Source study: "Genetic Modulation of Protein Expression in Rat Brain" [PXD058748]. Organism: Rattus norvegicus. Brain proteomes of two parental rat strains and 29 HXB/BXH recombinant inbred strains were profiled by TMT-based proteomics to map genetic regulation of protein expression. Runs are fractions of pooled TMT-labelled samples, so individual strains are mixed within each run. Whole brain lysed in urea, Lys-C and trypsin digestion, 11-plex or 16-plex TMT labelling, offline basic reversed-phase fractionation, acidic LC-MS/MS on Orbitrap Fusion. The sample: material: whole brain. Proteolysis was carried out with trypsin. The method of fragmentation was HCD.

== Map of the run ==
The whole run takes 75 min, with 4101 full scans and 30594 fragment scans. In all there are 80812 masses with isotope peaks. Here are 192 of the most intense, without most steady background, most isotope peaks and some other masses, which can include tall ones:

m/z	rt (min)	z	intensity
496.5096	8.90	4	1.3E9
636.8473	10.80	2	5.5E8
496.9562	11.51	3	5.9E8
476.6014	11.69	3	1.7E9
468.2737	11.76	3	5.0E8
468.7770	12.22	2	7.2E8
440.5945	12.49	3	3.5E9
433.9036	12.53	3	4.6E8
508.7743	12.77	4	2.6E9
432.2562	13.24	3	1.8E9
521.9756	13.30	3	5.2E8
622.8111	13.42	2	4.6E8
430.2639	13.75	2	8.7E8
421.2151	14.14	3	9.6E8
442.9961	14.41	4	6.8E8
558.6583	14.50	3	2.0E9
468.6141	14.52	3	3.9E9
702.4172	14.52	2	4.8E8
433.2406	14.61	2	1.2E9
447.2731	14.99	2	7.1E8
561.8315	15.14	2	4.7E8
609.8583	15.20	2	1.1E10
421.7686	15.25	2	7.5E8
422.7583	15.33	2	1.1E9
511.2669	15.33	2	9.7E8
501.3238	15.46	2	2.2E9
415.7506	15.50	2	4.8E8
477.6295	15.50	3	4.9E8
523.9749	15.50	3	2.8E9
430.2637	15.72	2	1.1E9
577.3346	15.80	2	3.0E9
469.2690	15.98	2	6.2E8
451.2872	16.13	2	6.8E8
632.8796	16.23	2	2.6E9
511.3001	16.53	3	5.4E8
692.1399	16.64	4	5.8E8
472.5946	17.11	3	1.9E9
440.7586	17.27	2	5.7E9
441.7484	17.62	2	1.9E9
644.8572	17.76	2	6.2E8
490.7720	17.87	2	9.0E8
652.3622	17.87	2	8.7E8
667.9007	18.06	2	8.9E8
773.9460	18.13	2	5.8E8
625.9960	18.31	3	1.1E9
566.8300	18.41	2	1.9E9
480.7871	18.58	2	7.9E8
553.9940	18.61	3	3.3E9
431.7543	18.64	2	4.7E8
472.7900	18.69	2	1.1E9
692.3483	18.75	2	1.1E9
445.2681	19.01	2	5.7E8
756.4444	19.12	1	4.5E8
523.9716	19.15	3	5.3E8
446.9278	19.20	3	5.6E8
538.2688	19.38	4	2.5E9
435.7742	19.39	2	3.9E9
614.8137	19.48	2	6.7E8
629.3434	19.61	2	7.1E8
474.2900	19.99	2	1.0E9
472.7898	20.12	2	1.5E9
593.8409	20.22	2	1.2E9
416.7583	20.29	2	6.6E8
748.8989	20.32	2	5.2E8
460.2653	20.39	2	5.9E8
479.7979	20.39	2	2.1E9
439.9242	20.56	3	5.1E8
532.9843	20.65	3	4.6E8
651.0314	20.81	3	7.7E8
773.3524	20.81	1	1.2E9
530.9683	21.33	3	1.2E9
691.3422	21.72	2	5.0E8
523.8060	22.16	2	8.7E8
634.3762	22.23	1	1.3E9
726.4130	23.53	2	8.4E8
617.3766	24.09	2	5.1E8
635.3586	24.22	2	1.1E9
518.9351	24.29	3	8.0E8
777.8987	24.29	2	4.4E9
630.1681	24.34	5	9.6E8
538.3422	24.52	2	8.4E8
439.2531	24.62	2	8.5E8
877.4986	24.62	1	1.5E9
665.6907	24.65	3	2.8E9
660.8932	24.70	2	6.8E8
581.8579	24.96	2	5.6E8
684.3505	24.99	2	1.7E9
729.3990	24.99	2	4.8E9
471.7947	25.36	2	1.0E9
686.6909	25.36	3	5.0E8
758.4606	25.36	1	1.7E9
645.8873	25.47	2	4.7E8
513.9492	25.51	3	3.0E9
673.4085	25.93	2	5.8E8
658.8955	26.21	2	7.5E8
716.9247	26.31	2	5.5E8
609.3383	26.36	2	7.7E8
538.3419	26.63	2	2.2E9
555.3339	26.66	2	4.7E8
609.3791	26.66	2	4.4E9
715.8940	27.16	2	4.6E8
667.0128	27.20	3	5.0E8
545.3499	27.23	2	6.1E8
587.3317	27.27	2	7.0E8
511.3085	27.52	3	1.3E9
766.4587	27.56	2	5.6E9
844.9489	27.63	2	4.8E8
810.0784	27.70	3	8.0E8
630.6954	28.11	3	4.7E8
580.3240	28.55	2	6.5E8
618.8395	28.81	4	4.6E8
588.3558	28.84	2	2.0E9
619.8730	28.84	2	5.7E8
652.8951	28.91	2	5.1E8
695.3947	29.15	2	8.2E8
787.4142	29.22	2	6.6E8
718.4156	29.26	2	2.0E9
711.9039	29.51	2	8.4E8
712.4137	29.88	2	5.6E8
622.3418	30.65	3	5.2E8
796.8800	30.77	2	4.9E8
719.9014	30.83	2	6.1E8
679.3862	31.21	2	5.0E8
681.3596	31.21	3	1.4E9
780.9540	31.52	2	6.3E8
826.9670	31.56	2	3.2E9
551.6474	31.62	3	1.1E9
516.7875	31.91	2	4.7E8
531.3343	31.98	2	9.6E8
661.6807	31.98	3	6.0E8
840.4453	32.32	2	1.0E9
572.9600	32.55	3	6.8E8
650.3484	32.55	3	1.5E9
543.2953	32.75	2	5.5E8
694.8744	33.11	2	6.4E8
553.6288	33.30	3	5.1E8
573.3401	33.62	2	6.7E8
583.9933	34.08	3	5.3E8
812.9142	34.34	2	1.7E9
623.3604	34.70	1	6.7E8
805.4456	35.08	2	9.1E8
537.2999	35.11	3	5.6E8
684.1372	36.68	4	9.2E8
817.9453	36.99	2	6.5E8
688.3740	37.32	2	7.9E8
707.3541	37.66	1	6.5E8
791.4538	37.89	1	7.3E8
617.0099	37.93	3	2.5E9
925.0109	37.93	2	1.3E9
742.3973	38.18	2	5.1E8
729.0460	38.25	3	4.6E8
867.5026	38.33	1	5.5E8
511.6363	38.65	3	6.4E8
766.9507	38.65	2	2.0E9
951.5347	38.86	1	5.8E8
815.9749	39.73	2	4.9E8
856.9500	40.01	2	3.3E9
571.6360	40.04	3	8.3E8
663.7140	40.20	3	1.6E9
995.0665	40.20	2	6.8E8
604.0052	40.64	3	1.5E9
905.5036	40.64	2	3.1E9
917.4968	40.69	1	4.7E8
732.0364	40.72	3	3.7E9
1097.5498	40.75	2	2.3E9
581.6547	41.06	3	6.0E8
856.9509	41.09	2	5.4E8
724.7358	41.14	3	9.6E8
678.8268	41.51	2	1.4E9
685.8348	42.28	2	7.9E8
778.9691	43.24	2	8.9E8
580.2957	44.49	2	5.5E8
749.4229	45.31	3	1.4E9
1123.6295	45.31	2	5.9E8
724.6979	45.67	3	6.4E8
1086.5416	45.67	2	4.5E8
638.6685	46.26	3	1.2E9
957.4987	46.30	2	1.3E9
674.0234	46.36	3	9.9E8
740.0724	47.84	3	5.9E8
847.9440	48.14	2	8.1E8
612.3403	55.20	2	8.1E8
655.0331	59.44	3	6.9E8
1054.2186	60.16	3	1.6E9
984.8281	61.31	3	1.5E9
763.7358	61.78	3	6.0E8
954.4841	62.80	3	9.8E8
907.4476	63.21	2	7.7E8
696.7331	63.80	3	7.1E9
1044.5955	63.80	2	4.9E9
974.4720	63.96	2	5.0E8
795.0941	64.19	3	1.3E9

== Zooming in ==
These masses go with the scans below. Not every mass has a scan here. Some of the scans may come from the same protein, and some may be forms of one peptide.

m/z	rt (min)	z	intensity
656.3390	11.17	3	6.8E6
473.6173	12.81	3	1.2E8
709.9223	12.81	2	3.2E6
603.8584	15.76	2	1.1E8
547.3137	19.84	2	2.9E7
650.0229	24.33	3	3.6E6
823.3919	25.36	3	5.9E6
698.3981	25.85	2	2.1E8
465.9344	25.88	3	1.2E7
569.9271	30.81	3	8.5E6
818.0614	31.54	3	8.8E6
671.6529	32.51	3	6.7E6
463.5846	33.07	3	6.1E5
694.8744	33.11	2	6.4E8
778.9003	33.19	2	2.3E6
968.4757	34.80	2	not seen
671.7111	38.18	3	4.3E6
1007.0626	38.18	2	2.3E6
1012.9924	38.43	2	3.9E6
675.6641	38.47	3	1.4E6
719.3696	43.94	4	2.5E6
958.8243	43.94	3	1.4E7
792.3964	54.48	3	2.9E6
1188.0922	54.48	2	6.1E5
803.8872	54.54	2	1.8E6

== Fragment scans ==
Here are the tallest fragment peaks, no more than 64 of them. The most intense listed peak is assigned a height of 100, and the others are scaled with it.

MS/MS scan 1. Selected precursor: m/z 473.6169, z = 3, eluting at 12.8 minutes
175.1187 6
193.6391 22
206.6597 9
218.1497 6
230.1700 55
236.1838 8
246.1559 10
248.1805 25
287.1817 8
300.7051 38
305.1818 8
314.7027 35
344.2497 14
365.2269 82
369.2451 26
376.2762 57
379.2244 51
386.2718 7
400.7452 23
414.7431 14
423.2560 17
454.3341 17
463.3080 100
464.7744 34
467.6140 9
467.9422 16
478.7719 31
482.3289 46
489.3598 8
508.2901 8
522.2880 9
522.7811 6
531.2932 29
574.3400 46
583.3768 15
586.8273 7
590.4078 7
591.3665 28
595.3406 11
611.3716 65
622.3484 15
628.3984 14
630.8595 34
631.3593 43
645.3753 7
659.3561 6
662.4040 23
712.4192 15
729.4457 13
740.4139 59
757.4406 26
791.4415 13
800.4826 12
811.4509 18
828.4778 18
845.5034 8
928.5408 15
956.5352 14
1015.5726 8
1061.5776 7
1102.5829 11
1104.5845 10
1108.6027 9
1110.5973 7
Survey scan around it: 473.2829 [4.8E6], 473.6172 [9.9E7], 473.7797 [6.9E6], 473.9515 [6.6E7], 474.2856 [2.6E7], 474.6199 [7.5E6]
Peptide matches:
- (tmt)-RLEEAQSK(tmt) (prob. 99%)
Protein: 1-phosphatidylinositol 4,5-bisphosphate phosphodiesterase beta-1 (Plcb1, P10687)
Annotated peaks: y2 = 463.31, b3-17 = 611.37, b4-17 = 740.41, y1 = 376.28, whole tag = 230.17, b4^2+ = 379.22, y3-17 = 574.34, b2-17 = 482.33, b3^2+ = 314.70, b6^2+ = 478.77, y3 = 591.37, b4 = 757.44, y4 = 662.40, b1^2+ = 193.64, b5 = 828.48, b5-17 = 811.45, precursor-17^3+ = 467.94, a6 = 928.54, b5^2+ = 414.74, b3 = 628.40, b6 = 956.54, a4 = 729.45, y5 = 791.44, a5 = 800.48, precursor-18^3+ = 467.61, b7^2+ = 522.29, y3-18^2+ = 287.18, y7-18^2+ = 508.29, b1 = 386.27, y4-17 = 645.38

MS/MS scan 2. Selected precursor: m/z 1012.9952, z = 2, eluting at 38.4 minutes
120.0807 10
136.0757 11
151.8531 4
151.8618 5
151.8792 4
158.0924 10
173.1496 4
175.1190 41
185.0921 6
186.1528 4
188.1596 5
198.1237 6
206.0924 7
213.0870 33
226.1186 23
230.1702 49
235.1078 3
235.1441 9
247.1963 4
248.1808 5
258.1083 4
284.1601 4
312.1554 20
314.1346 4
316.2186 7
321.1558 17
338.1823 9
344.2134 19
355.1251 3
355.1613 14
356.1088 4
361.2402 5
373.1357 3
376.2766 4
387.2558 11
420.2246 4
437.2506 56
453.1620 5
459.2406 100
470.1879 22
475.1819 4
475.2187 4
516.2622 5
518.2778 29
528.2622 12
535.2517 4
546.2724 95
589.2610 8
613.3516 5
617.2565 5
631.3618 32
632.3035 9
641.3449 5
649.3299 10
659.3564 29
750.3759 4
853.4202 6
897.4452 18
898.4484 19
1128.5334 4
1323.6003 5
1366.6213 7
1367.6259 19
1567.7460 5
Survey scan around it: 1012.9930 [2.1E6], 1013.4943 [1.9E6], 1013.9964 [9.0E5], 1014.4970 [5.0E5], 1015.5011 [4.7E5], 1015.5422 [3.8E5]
Peptide matches:
- (tmt)-NDSIPQEDFTPDVYR (prob. 99%)
Protein: 1-phosphatidylinositol 4,5-bisphosphate phosphodiesterase beta-1 (Plcb1, P10687)
Annotated peaks: b2 = 459.24, b3 = 546.27, y3 = 437.25, whole tag = 230.17, y1 = 175.12, internal PD = 213.09, a4 = 631.36, b4 = 659.36, a3 = 518.28, internal PQ = 226.12, internal PQED = 470.19, internal PDV = 312.16, b1 = 344.21, y7 M+1 = 898.45, y7 = 897.45, y2-17 = 321.16, internal PQE = 355.16, b3-18 = 528.26, imm(Y) = 136.08, y5 = 649.33, y1-17 = 158.09, imm(F) = 120.08, y5-17 = 632.30, y2 = 338.18, y11 = 1366.62, a1 = 316.22, internal PD-28 = 185.09, internal PQ-28 = 198.12, internal PQEDF = 617.26, b4-18 = 641.34, y3-17 = 420.22, b8 = 1128.53, internal TPD = 314.13, internal PDVY = 475.22, y4-17 = 535.25, internal QE = 258.11, y6 = 750.38, internal QED = 373.14, internal QED-18 = 355.13

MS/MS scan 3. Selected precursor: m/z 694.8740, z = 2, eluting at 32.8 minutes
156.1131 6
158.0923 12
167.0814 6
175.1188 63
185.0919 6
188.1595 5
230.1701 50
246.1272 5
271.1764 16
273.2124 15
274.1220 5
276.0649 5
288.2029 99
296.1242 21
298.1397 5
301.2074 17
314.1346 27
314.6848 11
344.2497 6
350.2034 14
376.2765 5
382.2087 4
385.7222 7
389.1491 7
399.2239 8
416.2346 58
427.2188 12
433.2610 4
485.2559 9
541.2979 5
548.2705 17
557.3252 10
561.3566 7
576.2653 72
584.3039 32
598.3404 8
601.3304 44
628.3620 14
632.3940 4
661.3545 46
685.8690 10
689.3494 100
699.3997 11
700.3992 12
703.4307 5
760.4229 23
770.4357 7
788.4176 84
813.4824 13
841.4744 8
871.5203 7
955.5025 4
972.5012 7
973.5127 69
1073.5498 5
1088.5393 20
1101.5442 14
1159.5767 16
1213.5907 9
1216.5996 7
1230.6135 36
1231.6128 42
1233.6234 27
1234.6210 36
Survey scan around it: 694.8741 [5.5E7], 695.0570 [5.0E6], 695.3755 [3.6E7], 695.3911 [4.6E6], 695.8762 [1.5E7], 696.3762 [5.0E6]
Peptide matches:
- (tmt)-ADC(cam)LVPSEIR (prob. 99%)
Protein: Septin-5 (Septin5, Q9JJM9)
Annotated peaks: b4 = 689.35, y2 = 288.20, b5 = 788.42, b3 = 576.27, y8 = 973.51, y1 = 175.12, b2 = 416.23, whole tag = 230.17, a4 = 661.35, y5 = 601.33, y5-17 = 584.30, internal PSE = 314.13, a5 = 760.42, internal PSE-18 = 296.12, y9 = 1088.54, a3 = 548.27, b1 = 301.21, y2-17 = 271.18, a1 = 273.21, b8 = 1101.54, y7 = 813.48, internal PSEI = 427.22, y6 = 700.40, y1-17 = 158.09, precursor-18^2+ = 685.87, internal DC(cam)L = 389.15, b7 = 972.50, internal PS-18 = 167.08, internal PS = 185.09, a8 = 1073.55, internal C(cam)L-28 = 246.13, internal DC(cam) = 276.06, internal C(cam)L = 274.12, y8-18 = 955.50

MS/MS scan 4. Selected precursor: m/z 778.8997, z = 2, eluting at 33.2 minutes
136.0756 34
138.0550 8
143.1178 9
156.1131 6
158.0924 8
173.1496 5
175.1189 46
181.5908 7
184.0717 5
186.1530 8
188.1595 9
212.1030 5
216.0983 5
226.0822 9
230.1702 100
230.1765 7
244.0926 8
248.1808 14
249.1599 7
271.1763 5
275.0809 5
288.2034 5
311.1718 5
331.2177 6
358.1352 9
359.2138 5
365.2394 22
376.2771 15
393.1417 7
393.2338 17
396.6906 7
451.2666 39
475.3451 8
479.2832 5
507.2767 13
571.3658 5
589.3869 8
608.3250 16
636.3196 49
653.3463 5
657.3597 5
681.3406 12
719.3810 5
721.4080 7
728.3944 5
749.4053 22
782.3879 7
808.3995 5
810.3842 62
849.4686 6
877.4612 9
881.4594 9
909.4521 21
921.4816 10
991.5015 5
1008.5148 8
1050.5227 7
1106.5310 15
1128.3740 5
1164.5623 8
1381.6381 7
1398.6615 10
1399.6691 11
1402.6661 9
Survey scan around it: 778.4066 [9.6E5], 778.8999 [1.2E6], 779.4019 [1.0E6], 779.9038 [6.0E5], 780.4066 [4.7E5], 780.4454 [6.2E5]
Peptide matches:
- (tmt)-YNEIQNDYLR (prob. 99%)
Protein: 1-phosphatidylinositol 4,5-bisphosphate phosphodiesterase beta-1 (Plcb1, P10687)
Annotated peaks: whole tag = 230.17, b3 = 636.32, y1 = 175.12, y3 = 451.27, imm(Y) = 136.08, b4 = 749.41, a1 = 365.24, b1 = 393.23, a3 = 608.33, b7 = 1106.53, b2 = 507.28, y7 = 921.48, b5 = 877.46, internal QND = 358.14, internal NE-18 = 226.08, internal NE = 244.09, y9 = 1164.56, y1-17 = 158.09, y8 = 1050.52, internal NDY = 393.14, a4 = 721.41, a5 = 849.47, a2 = 479.28, y2 = 288.20, y2-17 = 271.18, y6 = 808.40, b6 = 991.50, internal NE-28 = 216.10

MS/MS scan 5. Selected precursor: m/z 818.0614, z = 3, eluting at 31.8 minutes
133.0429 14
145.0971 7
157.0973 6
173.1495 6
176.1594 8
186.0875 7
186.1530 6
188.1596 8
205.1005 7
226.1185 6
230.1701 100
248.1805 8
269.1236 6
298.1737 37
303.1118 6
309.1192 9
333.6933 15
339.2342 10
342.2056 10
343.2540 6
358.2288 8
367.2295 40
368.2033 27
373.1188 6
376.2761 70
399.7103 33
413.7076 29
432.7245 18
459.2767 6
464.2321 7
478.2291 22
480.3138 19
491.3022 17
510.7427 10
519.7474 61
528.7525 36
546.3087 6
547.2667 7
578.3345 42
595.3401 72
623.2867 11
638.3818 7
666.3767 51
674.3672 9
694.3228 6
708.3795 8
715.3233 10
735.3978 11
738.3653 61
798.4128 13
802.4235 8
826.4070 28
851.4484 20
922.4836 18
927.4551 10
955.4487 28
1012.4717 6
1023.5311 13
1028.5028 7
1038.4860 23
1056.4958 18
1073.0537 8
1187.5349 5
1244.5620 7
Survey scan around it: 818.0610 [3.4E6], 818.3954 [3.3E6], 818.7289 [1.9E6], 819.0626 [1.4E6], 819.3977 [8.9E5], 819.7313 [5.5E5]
Peptide matches:
- (tmt)-HLDAC(cam)ETMGNATAIC(cam)SDK(tmt) (prob. 99%)
Protein: Plasma membrane calcium-transporting ATPase 2 (Atp2b2, P11506) (or a close relative)
Annotated peaks: whole tag = 230.17, b3 = 595.34, y1 = 376.28, b7-18^2+ = 519.75, y4 = 738.37, b4 = 666.38, y3 = 578.33, b1 = 367.23, b3^2+ = 298.17, b7^2+ = 528.75, b5^2+ = 413.71, b5 = 826.41, b6 = 955.45, b7-18 = 1038.49, b6^2+ = 478.23, y5 = 851.45, b2 = 480.31, y6 = 922.48, b7 = 1056.50, y2 = 491.30, b4^2+ = 333.69, imm(C(cam)) = 133.04, a5 = 798.41, y7 = 1023.53, a1 = 339.23, a6 = 927.46, b11^2+ = 715.32, a7 = 1028.50, a4 = 638.38, b9 = 1244.56, internal NA = 186.09, internal MGN = 303.11, b8 = 1187.53

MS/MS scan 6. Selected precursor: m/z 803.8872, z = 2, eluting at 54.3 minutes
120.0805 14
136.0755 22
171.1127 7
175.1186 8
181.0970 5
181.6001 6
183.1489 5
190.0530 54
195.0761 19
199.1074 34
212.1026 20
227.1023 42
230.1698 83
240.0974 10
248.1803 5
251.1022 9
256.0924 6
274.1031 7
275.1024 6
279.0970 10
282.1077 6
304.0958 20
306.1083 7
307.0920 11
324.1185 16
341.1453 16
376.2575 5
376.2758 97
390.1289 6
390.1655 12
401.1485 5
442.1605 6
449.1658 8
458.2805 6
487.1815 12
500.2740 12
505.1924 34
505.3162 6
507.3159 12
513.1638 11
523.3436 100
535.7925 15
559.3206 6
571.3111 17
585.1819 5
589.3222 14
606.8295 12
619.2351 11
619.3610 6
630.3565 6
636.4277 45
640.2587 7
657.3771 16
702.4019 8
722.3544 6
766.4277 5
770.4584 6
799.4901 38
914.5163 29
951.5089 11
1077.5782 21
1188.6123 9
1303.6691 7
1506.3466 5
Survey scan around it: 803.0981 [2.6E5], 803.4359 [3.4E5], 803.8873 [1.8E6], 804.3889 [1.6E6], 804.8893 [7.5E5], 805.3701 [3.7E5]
Peptide matches:
- (ac)-M(ox)NPEYDYLFK(tmt) (prob. 99%)
Protein: Ras-related protein Rab-1A (Rab1A, Q6NYB7) (or a close relative)
Annotated peaks: y2 = 523.34, y1 = 376.28, whole tag = 230.17, b1 = 190.05, y3 = 636.43, internal PE = 227.10, y4 = 799.49, internal PE-28 = 199.11, internal PEYD = 505.19, y5 = 914.52, imm(Y) = 136.08, y6 = 1077.58, b2 = 304.10, internal NP = 212.10, internal NPE = 341.15, imm(F) = 120.08, internal PEY = 390.17, b4-17 = 513.16, internal YD = 279.10, b2-64 = 240.10, y7-18 = 1188.61, internal YD-28 = 251.10, y8 = 1303.67, internal YDY = 442.16, b3 = 401.15

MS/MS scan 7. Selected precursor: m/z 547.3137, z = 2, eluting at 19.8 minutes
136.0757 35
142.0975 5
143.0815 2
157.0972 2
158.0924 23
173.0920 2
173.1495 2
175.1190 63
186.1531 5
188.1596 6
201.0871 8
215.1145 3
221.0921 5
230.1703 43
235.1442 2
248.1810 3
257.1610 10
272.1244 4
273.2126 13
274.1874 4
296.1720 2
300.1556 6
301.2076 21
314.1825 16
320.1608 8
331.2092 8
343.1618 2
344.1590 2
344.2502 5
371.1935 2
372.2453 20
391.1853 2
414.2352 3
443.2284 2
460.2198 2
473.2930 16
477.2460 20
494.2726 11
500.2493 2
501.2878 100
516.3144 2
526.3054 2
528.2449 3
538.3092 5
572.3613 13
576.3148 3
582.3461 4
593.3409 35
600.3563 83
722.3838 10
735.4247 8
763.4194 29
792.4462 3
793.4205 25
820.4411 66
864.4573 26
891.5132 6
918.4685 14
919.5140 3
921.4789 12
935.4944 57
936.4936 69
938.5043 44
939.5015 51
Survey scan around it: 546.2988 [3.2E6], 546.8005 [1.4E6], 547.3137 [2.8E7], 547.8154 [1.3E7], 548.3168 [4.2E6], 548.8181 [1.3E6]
Peptide matches:
- (tmt)-AAEVYGVR (prob. 99%)
Protein: Transgelin-3 (Tagln3, P37805)
Annotated peaks: b3 = 501.29, b4 = 600.36, b6 = 820.44, y1 = 175.12, whole tag = 230.17, y5 = 593.34, imm(Y) = 136.08, b5 = 763.42, y7 = 793.42, y1-17 = 158.09, b1 = 301.21, y4-17 = 477.25, b2 = 372.25, y3-17 = 314.18, a3 = 473.29, a4 = 572.36, a1 = 273.21, y4 = 494.27, y6 = 722.38, y2-17 = 257.16, internal AE = 201.09, y3 = 331.21, a5 = 735.42, internal VYG = 320.16, internal AEV = 300.16, a7 = 891.51, a2 = 344.25, internal YG = 221.09, precursor-18^2+ = 538.31, y2 = 274.19, b4-18 = 582.35, b7 = 919.51, y5-17 = 576.31, a6 = 792.45, internal AE-28 = 173.09, internal GV = 157.10

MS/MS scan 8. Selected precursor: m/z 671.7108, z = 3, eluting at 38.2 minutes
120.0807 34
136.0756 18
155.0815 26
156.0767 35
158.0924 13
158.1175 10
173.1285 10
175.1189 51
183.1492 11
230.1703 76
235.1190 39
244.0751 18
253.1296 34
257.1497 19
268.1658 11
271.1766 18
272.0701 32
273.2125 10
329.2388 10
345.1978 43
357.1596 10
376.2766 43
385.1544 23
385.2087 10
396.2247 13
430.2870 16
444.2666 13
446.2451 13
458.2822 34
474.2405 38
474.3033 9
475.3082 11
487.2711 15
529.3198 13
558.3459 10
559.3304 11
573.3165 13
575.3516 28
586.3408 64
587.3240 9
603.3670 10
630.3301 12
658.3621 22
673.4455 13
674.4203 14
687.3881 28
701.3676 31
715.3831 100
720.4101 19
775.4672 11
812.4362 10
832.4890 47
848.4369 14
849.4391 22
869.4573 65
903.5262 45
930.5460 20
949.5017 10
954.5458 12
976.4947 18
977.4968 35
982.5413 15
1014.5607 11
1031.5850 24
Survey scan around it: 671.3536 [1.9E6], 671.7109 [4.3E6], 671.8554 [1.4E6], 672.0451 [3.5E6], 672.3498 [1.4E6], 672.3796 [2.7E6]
Peptide matches:
- (tmt)-DIQEPGLQAGTVTVISR (prob. 99%)
Protein: Nectin cell adhesion molecule 2 (Nectin2, Q5FVC5)
Annotated peaks: b4 = 715.38, whole tag = 230.17, b6 = 869.46, b3 = 586.34, y1 = 175.12, y8 = 832.49, y9 = 903.53, b1 = 345.20, b2 = 458.28, y5 = 575.35, a4 = 687.39, internal PG = 155.08, y10 = 1031.59, a2 = 430.29, b7 = 982.54, y6 = 674.42, y1-17 = 158.09, internal PGLQ = 396.22, a7 = 954.55, y7 = 775.47, y10-17 = 1014.56, internal PGL = 268.17, b5 = 812.44, a3 = 558.35, y4 = 474.30

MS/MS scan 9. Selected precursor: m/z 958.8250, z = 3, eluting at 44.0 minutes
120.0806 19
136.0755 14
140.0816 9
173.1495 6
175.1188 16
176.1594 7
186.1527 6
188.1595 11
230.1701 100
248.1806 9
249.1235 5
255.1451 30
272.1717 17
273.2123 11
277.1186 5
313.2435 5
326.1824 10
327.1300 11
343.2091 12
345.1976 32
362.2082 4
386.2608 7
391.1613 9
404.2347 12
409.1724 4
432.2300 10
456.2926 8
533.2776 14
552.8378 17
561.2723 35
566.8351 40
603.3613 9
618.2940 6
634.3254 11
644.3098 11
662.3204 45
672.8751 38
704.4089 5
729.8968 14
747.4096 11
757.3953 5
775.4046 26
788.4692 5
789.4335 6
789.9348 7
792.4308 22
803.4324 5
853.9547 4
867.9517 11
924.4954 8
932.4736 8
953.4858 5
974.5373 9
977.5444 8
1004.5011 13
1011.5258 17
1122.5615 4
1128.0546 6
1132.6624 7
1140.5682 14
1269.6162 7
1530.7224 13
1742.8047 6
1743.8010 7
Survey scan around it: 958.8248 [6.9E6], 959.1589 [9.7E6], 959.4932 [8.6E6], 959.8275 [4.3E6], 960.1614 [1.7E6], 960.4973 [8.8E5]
Peptide matches:
- (tmt)-DSETLK(tmt)PDNFEESGYTFIAPR (prob. 99%)
Protein: Voltage-dependent calcium channel subunit alpha-2/delta-1 (Cacna2d1, P54290)
Annotated peaks: whole tag = 230.17, b4 = 662.32, b6^2+ = 566.84, b8^2+ = 672.88, b3 = 561.27, b1 = 345.20, y2-17 = 255.15, b5 = 775.40, imm(F) = 120.08, y2 = 272.17, y9 = 1011.53, y1 = 175.12, imm(Y) = 136.08, a3 = 533.28, y10 = 1140.57, b9^2+ = 729.90, b14^2+ = 1004.50, y13 = 1530.72, y3 = 343.21, a2 = 404.23, b4-18 = 644.31, a5 = 747.41, a4 = 634.33, b11^2+ = 867.95, internal PDN = 327.13, b2 = 432.23, y3-17 = 326.18, y5 = 603.36, internal NFE = 391.16, y4 = 456.29, b12^2+ = 932.47, y8 = 924.50, b6 = 1132.66, y11 = 1269.62, y15 M+1 = 1743.80, y15 = 1742.80, b10^2+ = 803.43, internal TF = 249.12, internal FE = 277.12, b5-18 = 757.40, y6 = 704.41, internal TFI = 362.21, internal SGYT = 409.17, y10-18 = 1122.56

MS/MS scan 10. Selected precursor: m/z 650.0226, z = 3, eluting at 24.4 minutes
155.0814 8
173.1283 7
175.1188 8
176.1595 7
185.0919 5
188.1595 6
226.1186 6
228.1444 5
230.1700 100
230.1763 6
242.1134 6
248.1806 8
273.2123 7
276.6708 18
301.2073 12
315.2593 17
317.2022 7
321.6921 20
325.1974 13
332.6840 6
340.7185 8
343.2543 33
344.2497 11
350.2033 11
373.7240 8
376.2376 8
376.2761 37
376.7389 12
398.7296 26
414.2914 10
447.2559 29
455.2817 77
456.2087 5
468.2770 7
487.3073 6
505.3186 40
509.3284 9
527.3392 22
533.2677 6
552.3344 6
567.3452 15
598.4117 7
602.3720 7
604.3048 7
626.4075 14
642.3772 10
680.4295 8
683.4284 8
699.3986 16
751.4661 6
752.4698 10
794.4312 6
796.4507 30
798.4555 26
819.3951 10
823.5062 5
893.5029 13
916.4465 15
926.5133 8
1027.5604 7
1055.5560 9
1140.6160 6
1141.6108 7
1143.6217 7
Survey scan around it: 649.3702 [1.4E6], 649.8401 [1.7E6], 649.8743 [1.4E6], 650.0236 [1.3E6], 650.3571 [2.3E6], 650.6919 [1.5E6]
Peptide matches:
- (tmt)-LPSVGDQEPPGHEK(tmt) (prob. 99%)
Protein: Solute carrier family 7 member 11 (Slc7a11, A0ABK0LY33)
Annotated peaks: whole tag = 230.17, y2 = 505.32, y1 = 376.28, b1 = 343.25, y5 = 796.45, y6^2+ = 447.26, b6 = 798.46, y5^2+ = 398.73, b3 = 527.34, y3^2+ = 321.69, a1 = 315.26, y4 = 699.40, b4 = 626.41, y6 = 893.50, y4^2+ = 350.20, y3 = 642.38, b8 = 1055.56, b3-18 = 509.33, b7 = 926.51, internal PG = 155.08, b5 = 683.43, a8 = 1027.56, a4 = 598.41, y2-18 = 487.31, internal PSVGD = 456.21, internal PS = 185.09

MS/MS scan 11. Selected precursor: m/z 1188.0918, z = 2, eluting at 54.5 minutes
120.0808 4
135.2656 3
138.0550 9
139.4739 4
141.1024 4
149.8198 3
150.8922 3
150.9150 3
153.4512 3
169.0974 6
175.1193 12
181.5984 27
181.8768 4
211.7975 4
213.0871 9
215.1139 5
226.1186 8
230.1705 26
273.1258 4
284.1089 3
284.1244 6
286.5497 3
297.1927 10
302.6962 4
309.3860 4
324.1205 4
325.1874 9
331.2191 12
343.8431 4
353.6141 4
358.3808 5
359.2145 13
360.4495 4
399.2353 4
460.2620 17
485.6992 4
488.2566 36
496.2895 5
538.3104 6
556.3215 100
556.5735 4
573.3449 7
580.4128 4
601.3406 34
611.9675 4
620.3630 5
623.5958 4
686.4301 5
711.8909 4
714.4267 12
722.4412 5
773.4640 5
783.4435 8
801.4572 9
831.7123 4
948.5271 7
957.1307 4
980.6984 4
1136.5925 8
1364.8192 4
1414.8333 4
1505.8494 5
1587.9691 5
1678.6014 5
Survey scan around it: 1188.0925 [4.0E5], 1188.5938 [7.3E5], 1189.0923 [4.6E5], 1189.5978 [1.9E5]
Peptide matches:
- (tmt)-EELLSFMGAEEAAPDPAGVGR (prob. 90%)
Protein: SH2B adapter protein 1 (Sh2b1, Q62985)
Annotated peaks: y6 = 556.32, b2 = 488.26, b3 = 601.34, whole tag = 230.17, a2 = 460.26, b1 = 359.21, y1 = 175.12, b4 = 714.43, a1 = 331.22, b5 = 801.46, internal PD = 213.09, internal PAGV = 325.19, internal PAG = 226.12, b5-18 = 783.44, b8 = 1136.59, a3 = 573.34, b6 = 948.53, internal AP = 169.10, internal APD = 284.12, a4 = 686.43, y2-17 = 215.11, a5 = 773.46, internal AP-28 = 141.10, imm(F) = 120.08

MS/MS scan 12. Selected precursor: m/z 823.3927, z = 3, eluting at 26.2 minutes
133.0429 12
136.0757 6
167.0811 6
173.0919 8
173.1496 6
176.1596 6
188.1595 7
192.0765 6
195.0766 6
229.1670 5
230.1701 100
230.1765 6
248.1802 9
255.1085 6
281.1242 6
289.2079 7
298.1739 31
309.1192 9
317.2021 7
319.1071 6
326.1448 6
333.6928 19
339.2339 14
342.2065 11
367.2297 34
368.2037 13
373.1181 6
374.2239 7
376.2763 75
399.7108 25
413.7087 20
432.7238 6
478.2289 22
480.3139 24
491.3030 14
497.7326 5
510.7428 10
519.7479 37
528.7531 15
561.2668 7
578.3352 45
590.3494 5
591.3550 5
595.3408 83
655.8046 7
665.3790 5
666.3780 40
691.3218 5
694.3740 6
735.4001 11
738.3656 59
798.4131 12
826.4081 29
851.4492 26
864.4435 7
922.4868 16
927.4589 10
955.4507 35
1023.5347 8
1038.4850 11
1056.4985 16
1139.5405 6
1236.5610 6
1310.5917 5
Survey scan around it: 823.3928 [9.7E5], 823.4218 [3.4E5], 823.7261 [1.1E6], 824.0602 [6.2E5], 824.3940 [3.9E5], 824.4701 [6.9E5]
Against scan 5, the neutral mass is about 15.99 Da heavier. Recurring here: scan 5's b7^2+, y1, y2, y3, y4, y5, y6 and y7.
Peptide matches:
- (tmt)-HLDAC(cam)ETM(ox)GNATAIC(cam)SDK(tmt) (prob. 99%)
Protein: Plasma membrane calcium-transporting ATPase 2 (Atp2b2, P11506) (or a close relative)
Annotated peaks: whole tag = 230.17, b3 = 595.34, y1 = 376.28, y4 = 738.37, y3 = 578.34, b4 = 666.38, b7-18^2+ = 519.75, b6 = 955.45, b1 = 367.23, b3^2+ = 298.17, b5 = 826.41, y5 = 851.45, b2 = 480.31, b6^2+ = 478.23, b5^2+ = 413.71, b4^2+ = 333.69, y6 = 922.49, b7 = 1056.50, b7^2+ = 528.75, y2 = 491.30, a1 = 339.23, a5 = 798.41, imm(C(cam)) = 133.04, b7-18 = 1038.49, a6 = 927.46, internal AT = 173.09, y7 = 1023.53, internal M(ox)GN = 319.11, b8-64 = 1139.54

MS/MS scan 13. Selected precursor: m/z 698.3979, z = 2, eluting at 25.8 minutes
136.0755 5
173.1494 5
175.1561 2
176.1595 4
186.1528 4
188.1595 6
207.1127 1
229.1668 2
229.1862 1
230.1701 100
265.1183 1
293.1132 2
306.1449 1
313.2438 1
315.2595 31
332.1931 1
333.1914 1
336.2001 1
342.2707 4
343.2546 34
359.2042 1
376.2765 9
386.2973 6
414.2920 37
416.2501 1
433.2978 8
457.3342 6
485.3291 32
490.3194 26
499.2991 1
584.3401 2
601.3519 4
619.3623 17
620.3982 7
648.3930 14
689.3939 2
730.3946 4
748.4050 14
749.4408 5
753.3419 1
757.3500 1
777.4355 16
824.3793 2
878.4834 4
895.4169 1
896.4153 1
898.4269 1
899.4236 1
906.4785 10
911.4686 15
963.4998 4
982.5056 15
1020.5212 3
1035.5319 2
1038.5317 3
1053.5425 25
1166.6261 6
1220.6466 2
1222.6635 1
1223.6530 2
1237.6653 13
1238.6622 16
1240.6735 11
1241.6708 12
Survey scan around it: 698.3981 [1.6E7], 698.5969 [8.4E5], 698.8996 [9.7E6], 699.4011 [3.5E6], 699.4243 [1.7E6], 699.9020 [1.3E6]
Peptide matches:
- (tmt)-IAAYEEGGK(tmt) (prob. 99%)
Protein: 1-phosphatidylinositol 4,5-bisphosphate phosphodiesterase beta-1 (Plcb1, P10687)
Annotated peaks: whole tag = 230.17, b2 = 414.29, b1 = 343.25, b3 = 485.33, a1 = 315.26, y3 = 490.32, y8 = 1053.54, y4 = 619.36, b5 = 777.44, y6 = 911.47, y7 = 982.51, y5 = 748.41, b4 = 648.39, b6 = 906.48, y1 = 376.28, y2 = 433.30, a4 = 620.40, a2 = 386.30, a3 = 457.33, imm(Y) = 136.08, a5 = 749.44, b7 = 963.50, y5-18 = 730.39, a6 = 878.48, y4-18 = 601.35, b8 = 1020.52, internal YE = 293.11, precursor-18^2+ = 689.39, y8-18 = 1035.53, internal AAY = 306.14, internal YE-28 = 265.12

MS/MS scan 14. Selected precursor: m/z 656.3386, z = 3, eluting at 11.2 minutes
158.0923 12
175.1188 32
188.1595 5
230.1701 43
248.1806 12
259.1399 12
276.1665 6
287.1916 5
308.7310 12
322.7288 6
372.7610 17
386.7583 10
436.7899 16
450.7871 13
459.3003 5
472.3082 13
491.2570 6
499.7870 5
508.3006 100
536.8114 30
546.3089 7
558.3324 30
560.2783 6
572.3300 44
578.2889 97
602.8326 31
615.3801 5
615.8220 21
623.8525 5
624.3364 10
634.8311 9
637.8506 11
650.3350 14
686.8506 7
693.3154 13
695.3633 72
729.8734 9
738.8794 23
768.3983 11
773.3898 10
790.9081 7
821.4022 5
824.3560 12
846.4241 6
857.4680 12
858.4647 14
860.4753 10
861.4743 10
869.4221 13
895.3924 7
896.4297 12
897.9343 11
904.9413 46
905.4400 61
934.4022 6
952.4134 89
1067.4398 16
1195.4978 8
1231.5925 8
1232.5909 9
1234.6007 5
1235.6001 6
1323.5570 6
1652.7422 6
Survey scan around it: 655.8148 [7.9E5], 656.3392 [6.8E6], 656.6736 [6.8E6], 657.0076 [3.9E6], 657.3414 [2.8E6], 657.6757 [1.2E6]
Peptide matches:
- (tmt)-GK(tmt)QQDGAMDSSQTR (prob. 99%)
Protein: a variant or close relative of Plasma membrane calcium-transporting ATPase 2 (Atp2b2, P11506)
Annotated peaks: b5^2+ = 508.30, y5 = 578.29, y9 = 952.41, b9^2+ = 695.36, b7^2+ = 572.33, whole tag = 230.17, y1 = 175.12, b6^2+ = 536.81, b10^2+ = 738.88, y10 = 1067.44, precursor-18^3+ = 650.34, y6 = 693.32, b4^2+ = 450.79, y2-17 = 259.14, y1-17 = 158.09, y7 = 824.36, b8^2+ = 637.85, b3^2+ = 386.76, b11-18^2+ = 773.39, b10-18^2+ = 729.87, y11 = 1195.50, b9-17^2+ = 686.85, y8 = 895.39, b2^2+ = 322.73, y5-18 = 560.28, y9-18 = 934.40, y2 = 276.17, y4 = 491.26, y12 = 1323.56, b12^2+ = 846.42, b5-17^2+ = 499.79, b1 = 287.19

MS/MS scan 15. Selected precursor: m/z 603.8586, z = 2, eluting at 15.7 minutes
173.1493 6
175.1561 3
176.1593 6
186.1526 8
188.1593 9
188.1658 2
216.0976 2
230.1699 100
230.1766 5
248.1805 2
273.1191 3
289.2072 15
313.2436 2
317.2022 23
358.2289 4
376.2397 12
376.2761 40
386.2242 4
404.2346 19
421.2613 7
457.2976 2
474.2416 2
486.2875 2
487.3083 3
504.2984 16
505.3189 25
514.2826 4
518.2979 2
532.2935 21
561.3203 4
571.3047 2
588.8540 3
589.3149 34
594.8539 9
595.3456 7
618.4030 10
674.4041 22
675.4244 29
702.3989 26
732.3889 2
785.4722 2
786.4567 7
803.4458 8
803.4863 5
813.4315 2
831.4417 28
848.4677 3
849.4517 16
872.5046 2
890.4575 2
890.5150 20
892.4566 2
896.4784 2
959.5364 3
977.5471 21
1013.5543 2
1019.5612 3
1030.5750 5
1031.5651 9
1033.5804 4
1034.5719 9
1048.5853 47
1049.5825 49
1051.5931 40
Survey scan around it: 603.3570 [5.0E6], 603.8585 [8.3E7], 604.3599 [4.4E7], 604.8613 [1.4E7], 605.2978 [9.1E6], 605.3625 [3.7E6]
Peptide matches:
- (tmt)-SSQGLEK(tmt) (prob. 99%)
Protein: 2-oxoglutarate dehydrogenase-like, mitochondrial (Ogdhl, D3ZQD3)
Annotated peaks: whole tag = 230.17, y1 = 376.28, b4 = 589.31, y4 = 675.42, b6 = 831.44, b5 = 702.40, y2 = 505.32, b1 = 317.20, a5 = 674.40, b3 = 532.29, y6 = 890.52, b2 = 404.23, a3 = 504.30, a1 = 289.21, a2 = 376.24, y3 = 618.40, precursor-18^2+ = 594.85, a6 = 803.45, y5-17 = 786.46, precursor-17^2+ = 595.35, y5 = 803.49, b2-18 = 386.22, a4 = 561.32, b3-18 = 514.28, internal SQG = 273.12, y2-18 = 487.31, internal SQ = 216.10, y5-18 = 785.47, y6-18 = 872.50, b6-18 = 813.43, b4-18 = 571.30

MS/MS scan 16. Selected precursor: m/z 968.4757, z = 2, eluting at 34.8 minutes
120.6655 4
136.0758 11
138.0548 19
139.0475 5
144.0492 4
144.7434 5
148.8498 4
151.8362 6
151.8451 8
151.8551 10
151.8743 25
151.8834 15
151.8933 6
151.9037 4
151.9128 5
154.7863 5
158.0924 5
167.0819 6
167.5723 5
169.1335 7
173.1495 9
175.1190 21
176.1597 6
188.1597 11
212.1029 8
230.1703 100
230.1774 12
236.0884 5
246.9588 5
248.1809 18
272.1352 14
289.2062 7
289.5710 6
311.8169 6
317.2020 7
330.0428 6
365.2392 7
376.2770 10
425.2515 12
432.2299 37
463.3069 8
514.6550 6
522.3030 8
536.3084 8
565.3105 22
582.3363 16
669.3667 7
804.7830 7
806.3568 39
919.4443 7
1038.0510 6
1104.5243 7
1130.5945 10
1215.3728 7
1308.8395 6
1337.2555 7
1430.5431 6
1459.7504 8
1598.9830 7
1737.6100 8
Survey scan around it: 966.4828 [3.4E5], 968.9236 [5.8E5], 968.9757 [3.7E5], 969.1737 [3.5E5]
Peptide matches:
- (tmt)-SDVC(cam)DLANYSPPVNR (prob. 99%)
Protein: AMSH-like protease (Stambpl1, M0RA63)
Annotated peaks: whole tag = 230.17, b5 = 806.36, b2 = 432.23, y5-17 = 565.31, y1 = 175.12, y5 = 582.34, y2-17 = 272.14, imm(Y) = 136.08, y10 = 1130.59, a1 = 289.21, b8 = 1104.52, y6 = 669.37, b1 = 317.20, b6 = 919.44, y1-17 = 158.09

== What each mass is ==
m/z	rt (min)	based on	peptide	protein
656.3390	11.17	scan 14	(tmt)-GK(tmt)QQDGAMDSSQTR	a variant or close relative of Atp2b2
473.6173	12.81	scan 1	(tmt)-RLEEAQSK(tmt)	Plcb1
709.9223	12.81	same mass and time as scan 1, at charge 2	(tmt)-RLEEAQSK(tmt)	Plcb1
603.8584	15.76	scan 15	(tmt)-SSQGLEK(tmt)	Ogdhl
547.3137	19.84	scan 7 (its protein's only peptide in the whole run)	(tmt)-AAEVYGVR	Tagln3 (rests on one peptide)
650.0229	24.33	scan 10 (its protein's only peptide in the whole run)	(tmt)-LPSVGDQEPPGHEK(tmt)	Slc7a11 (rests on one peptide)
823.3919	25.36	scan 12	(tmt)-HLDAC(cam)ETM(ox)GNATAIC(cam)SDK(tmt)	Atp2b2 (or a close relative)
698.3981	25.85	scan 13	(tmt)-IAAYEEGGK(tmt)	Plcb1
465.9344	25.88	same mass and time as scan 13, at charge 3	(tmt)-IAAYEEGGK(tmt)	Plcb1
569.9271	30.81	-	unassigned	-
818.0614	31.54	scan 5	(tmt)-HLDAC(cam)ETMGNATAIC(cam)SDK(tmt)	Atp2b2 (or a close relative)
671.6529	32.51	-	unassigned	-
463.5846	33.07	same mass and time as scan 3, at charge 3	(tmt)-ADC(cam)LVPSEIR	Septin5
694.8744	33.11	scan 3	(tmt)-ADC(cam)LVPSEIR	Septin5
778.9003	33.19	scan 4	(tmt)-YNEIQNDYLR	Plcb1
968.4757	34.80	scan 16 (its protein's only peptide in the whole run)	(tmt)-SDVC(cam)DLANYSPPVNR	Stambpl1 (rests on one peptide)
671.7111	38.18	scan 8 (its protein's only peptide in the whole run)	(tmt)-DIQEPGLQAGTVTVISR	Nectin2 (rests on one peptide)
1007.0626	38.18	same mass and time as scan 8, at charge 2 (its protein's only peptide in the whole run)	(tmt)-DIQEPGLQAGTVTVISR	Nectin2 (rests on one peptide)
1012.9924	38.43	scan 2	(tmt)-NDSIPQEDFTPDVYR	Plcb1
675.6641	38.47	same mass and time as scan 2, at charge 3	(tmt)-NDSIPQEDFTPDVYR	Plcb1
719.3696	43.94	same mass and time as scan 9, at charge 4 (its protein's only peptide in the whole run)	(tmt)-DSETLK(tmt)PDNFEESGYTFIAPR	Cacna2d1 (rests on one peptide)
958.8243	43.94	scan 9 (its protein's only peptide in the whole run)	(tmt)-DSETLK(tmt)PDNFEESGYTFIAPR	Cacna2d1 (rests on one peptide)
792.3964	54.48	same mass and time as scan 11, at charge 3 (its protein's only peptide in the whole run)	(tmt)-EELLSFMGAEEAAPDPAGVGR	Sh2b1 (rests on one peptide)
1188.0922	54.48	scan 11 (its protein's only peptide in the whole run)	(tmt)-EELLSFMGAEEAAPDPAGVGR	Sh2b1 (rests on one peptide)
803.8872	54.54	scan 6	(ac)-M(ox)NPEYDYLFK(tmt)	Rab1A (or a close relative)

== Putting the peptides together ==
- Scans 1, 2, 4 and 13: 4 peptides of 1-phosphatidylinositol 4,5-bisphosphate phosphodiesterase beta-1 (Plcb1, P10687). These scans cover residues 199-213, 747-755, 952-961 and 1112-1119 of its 1216 residues.
- Scans 5, 12 and 14: 2 peptides of Plasma membrane calcium-transporting ATPase 2 (Atp2b2, P11506) or of its close relatives.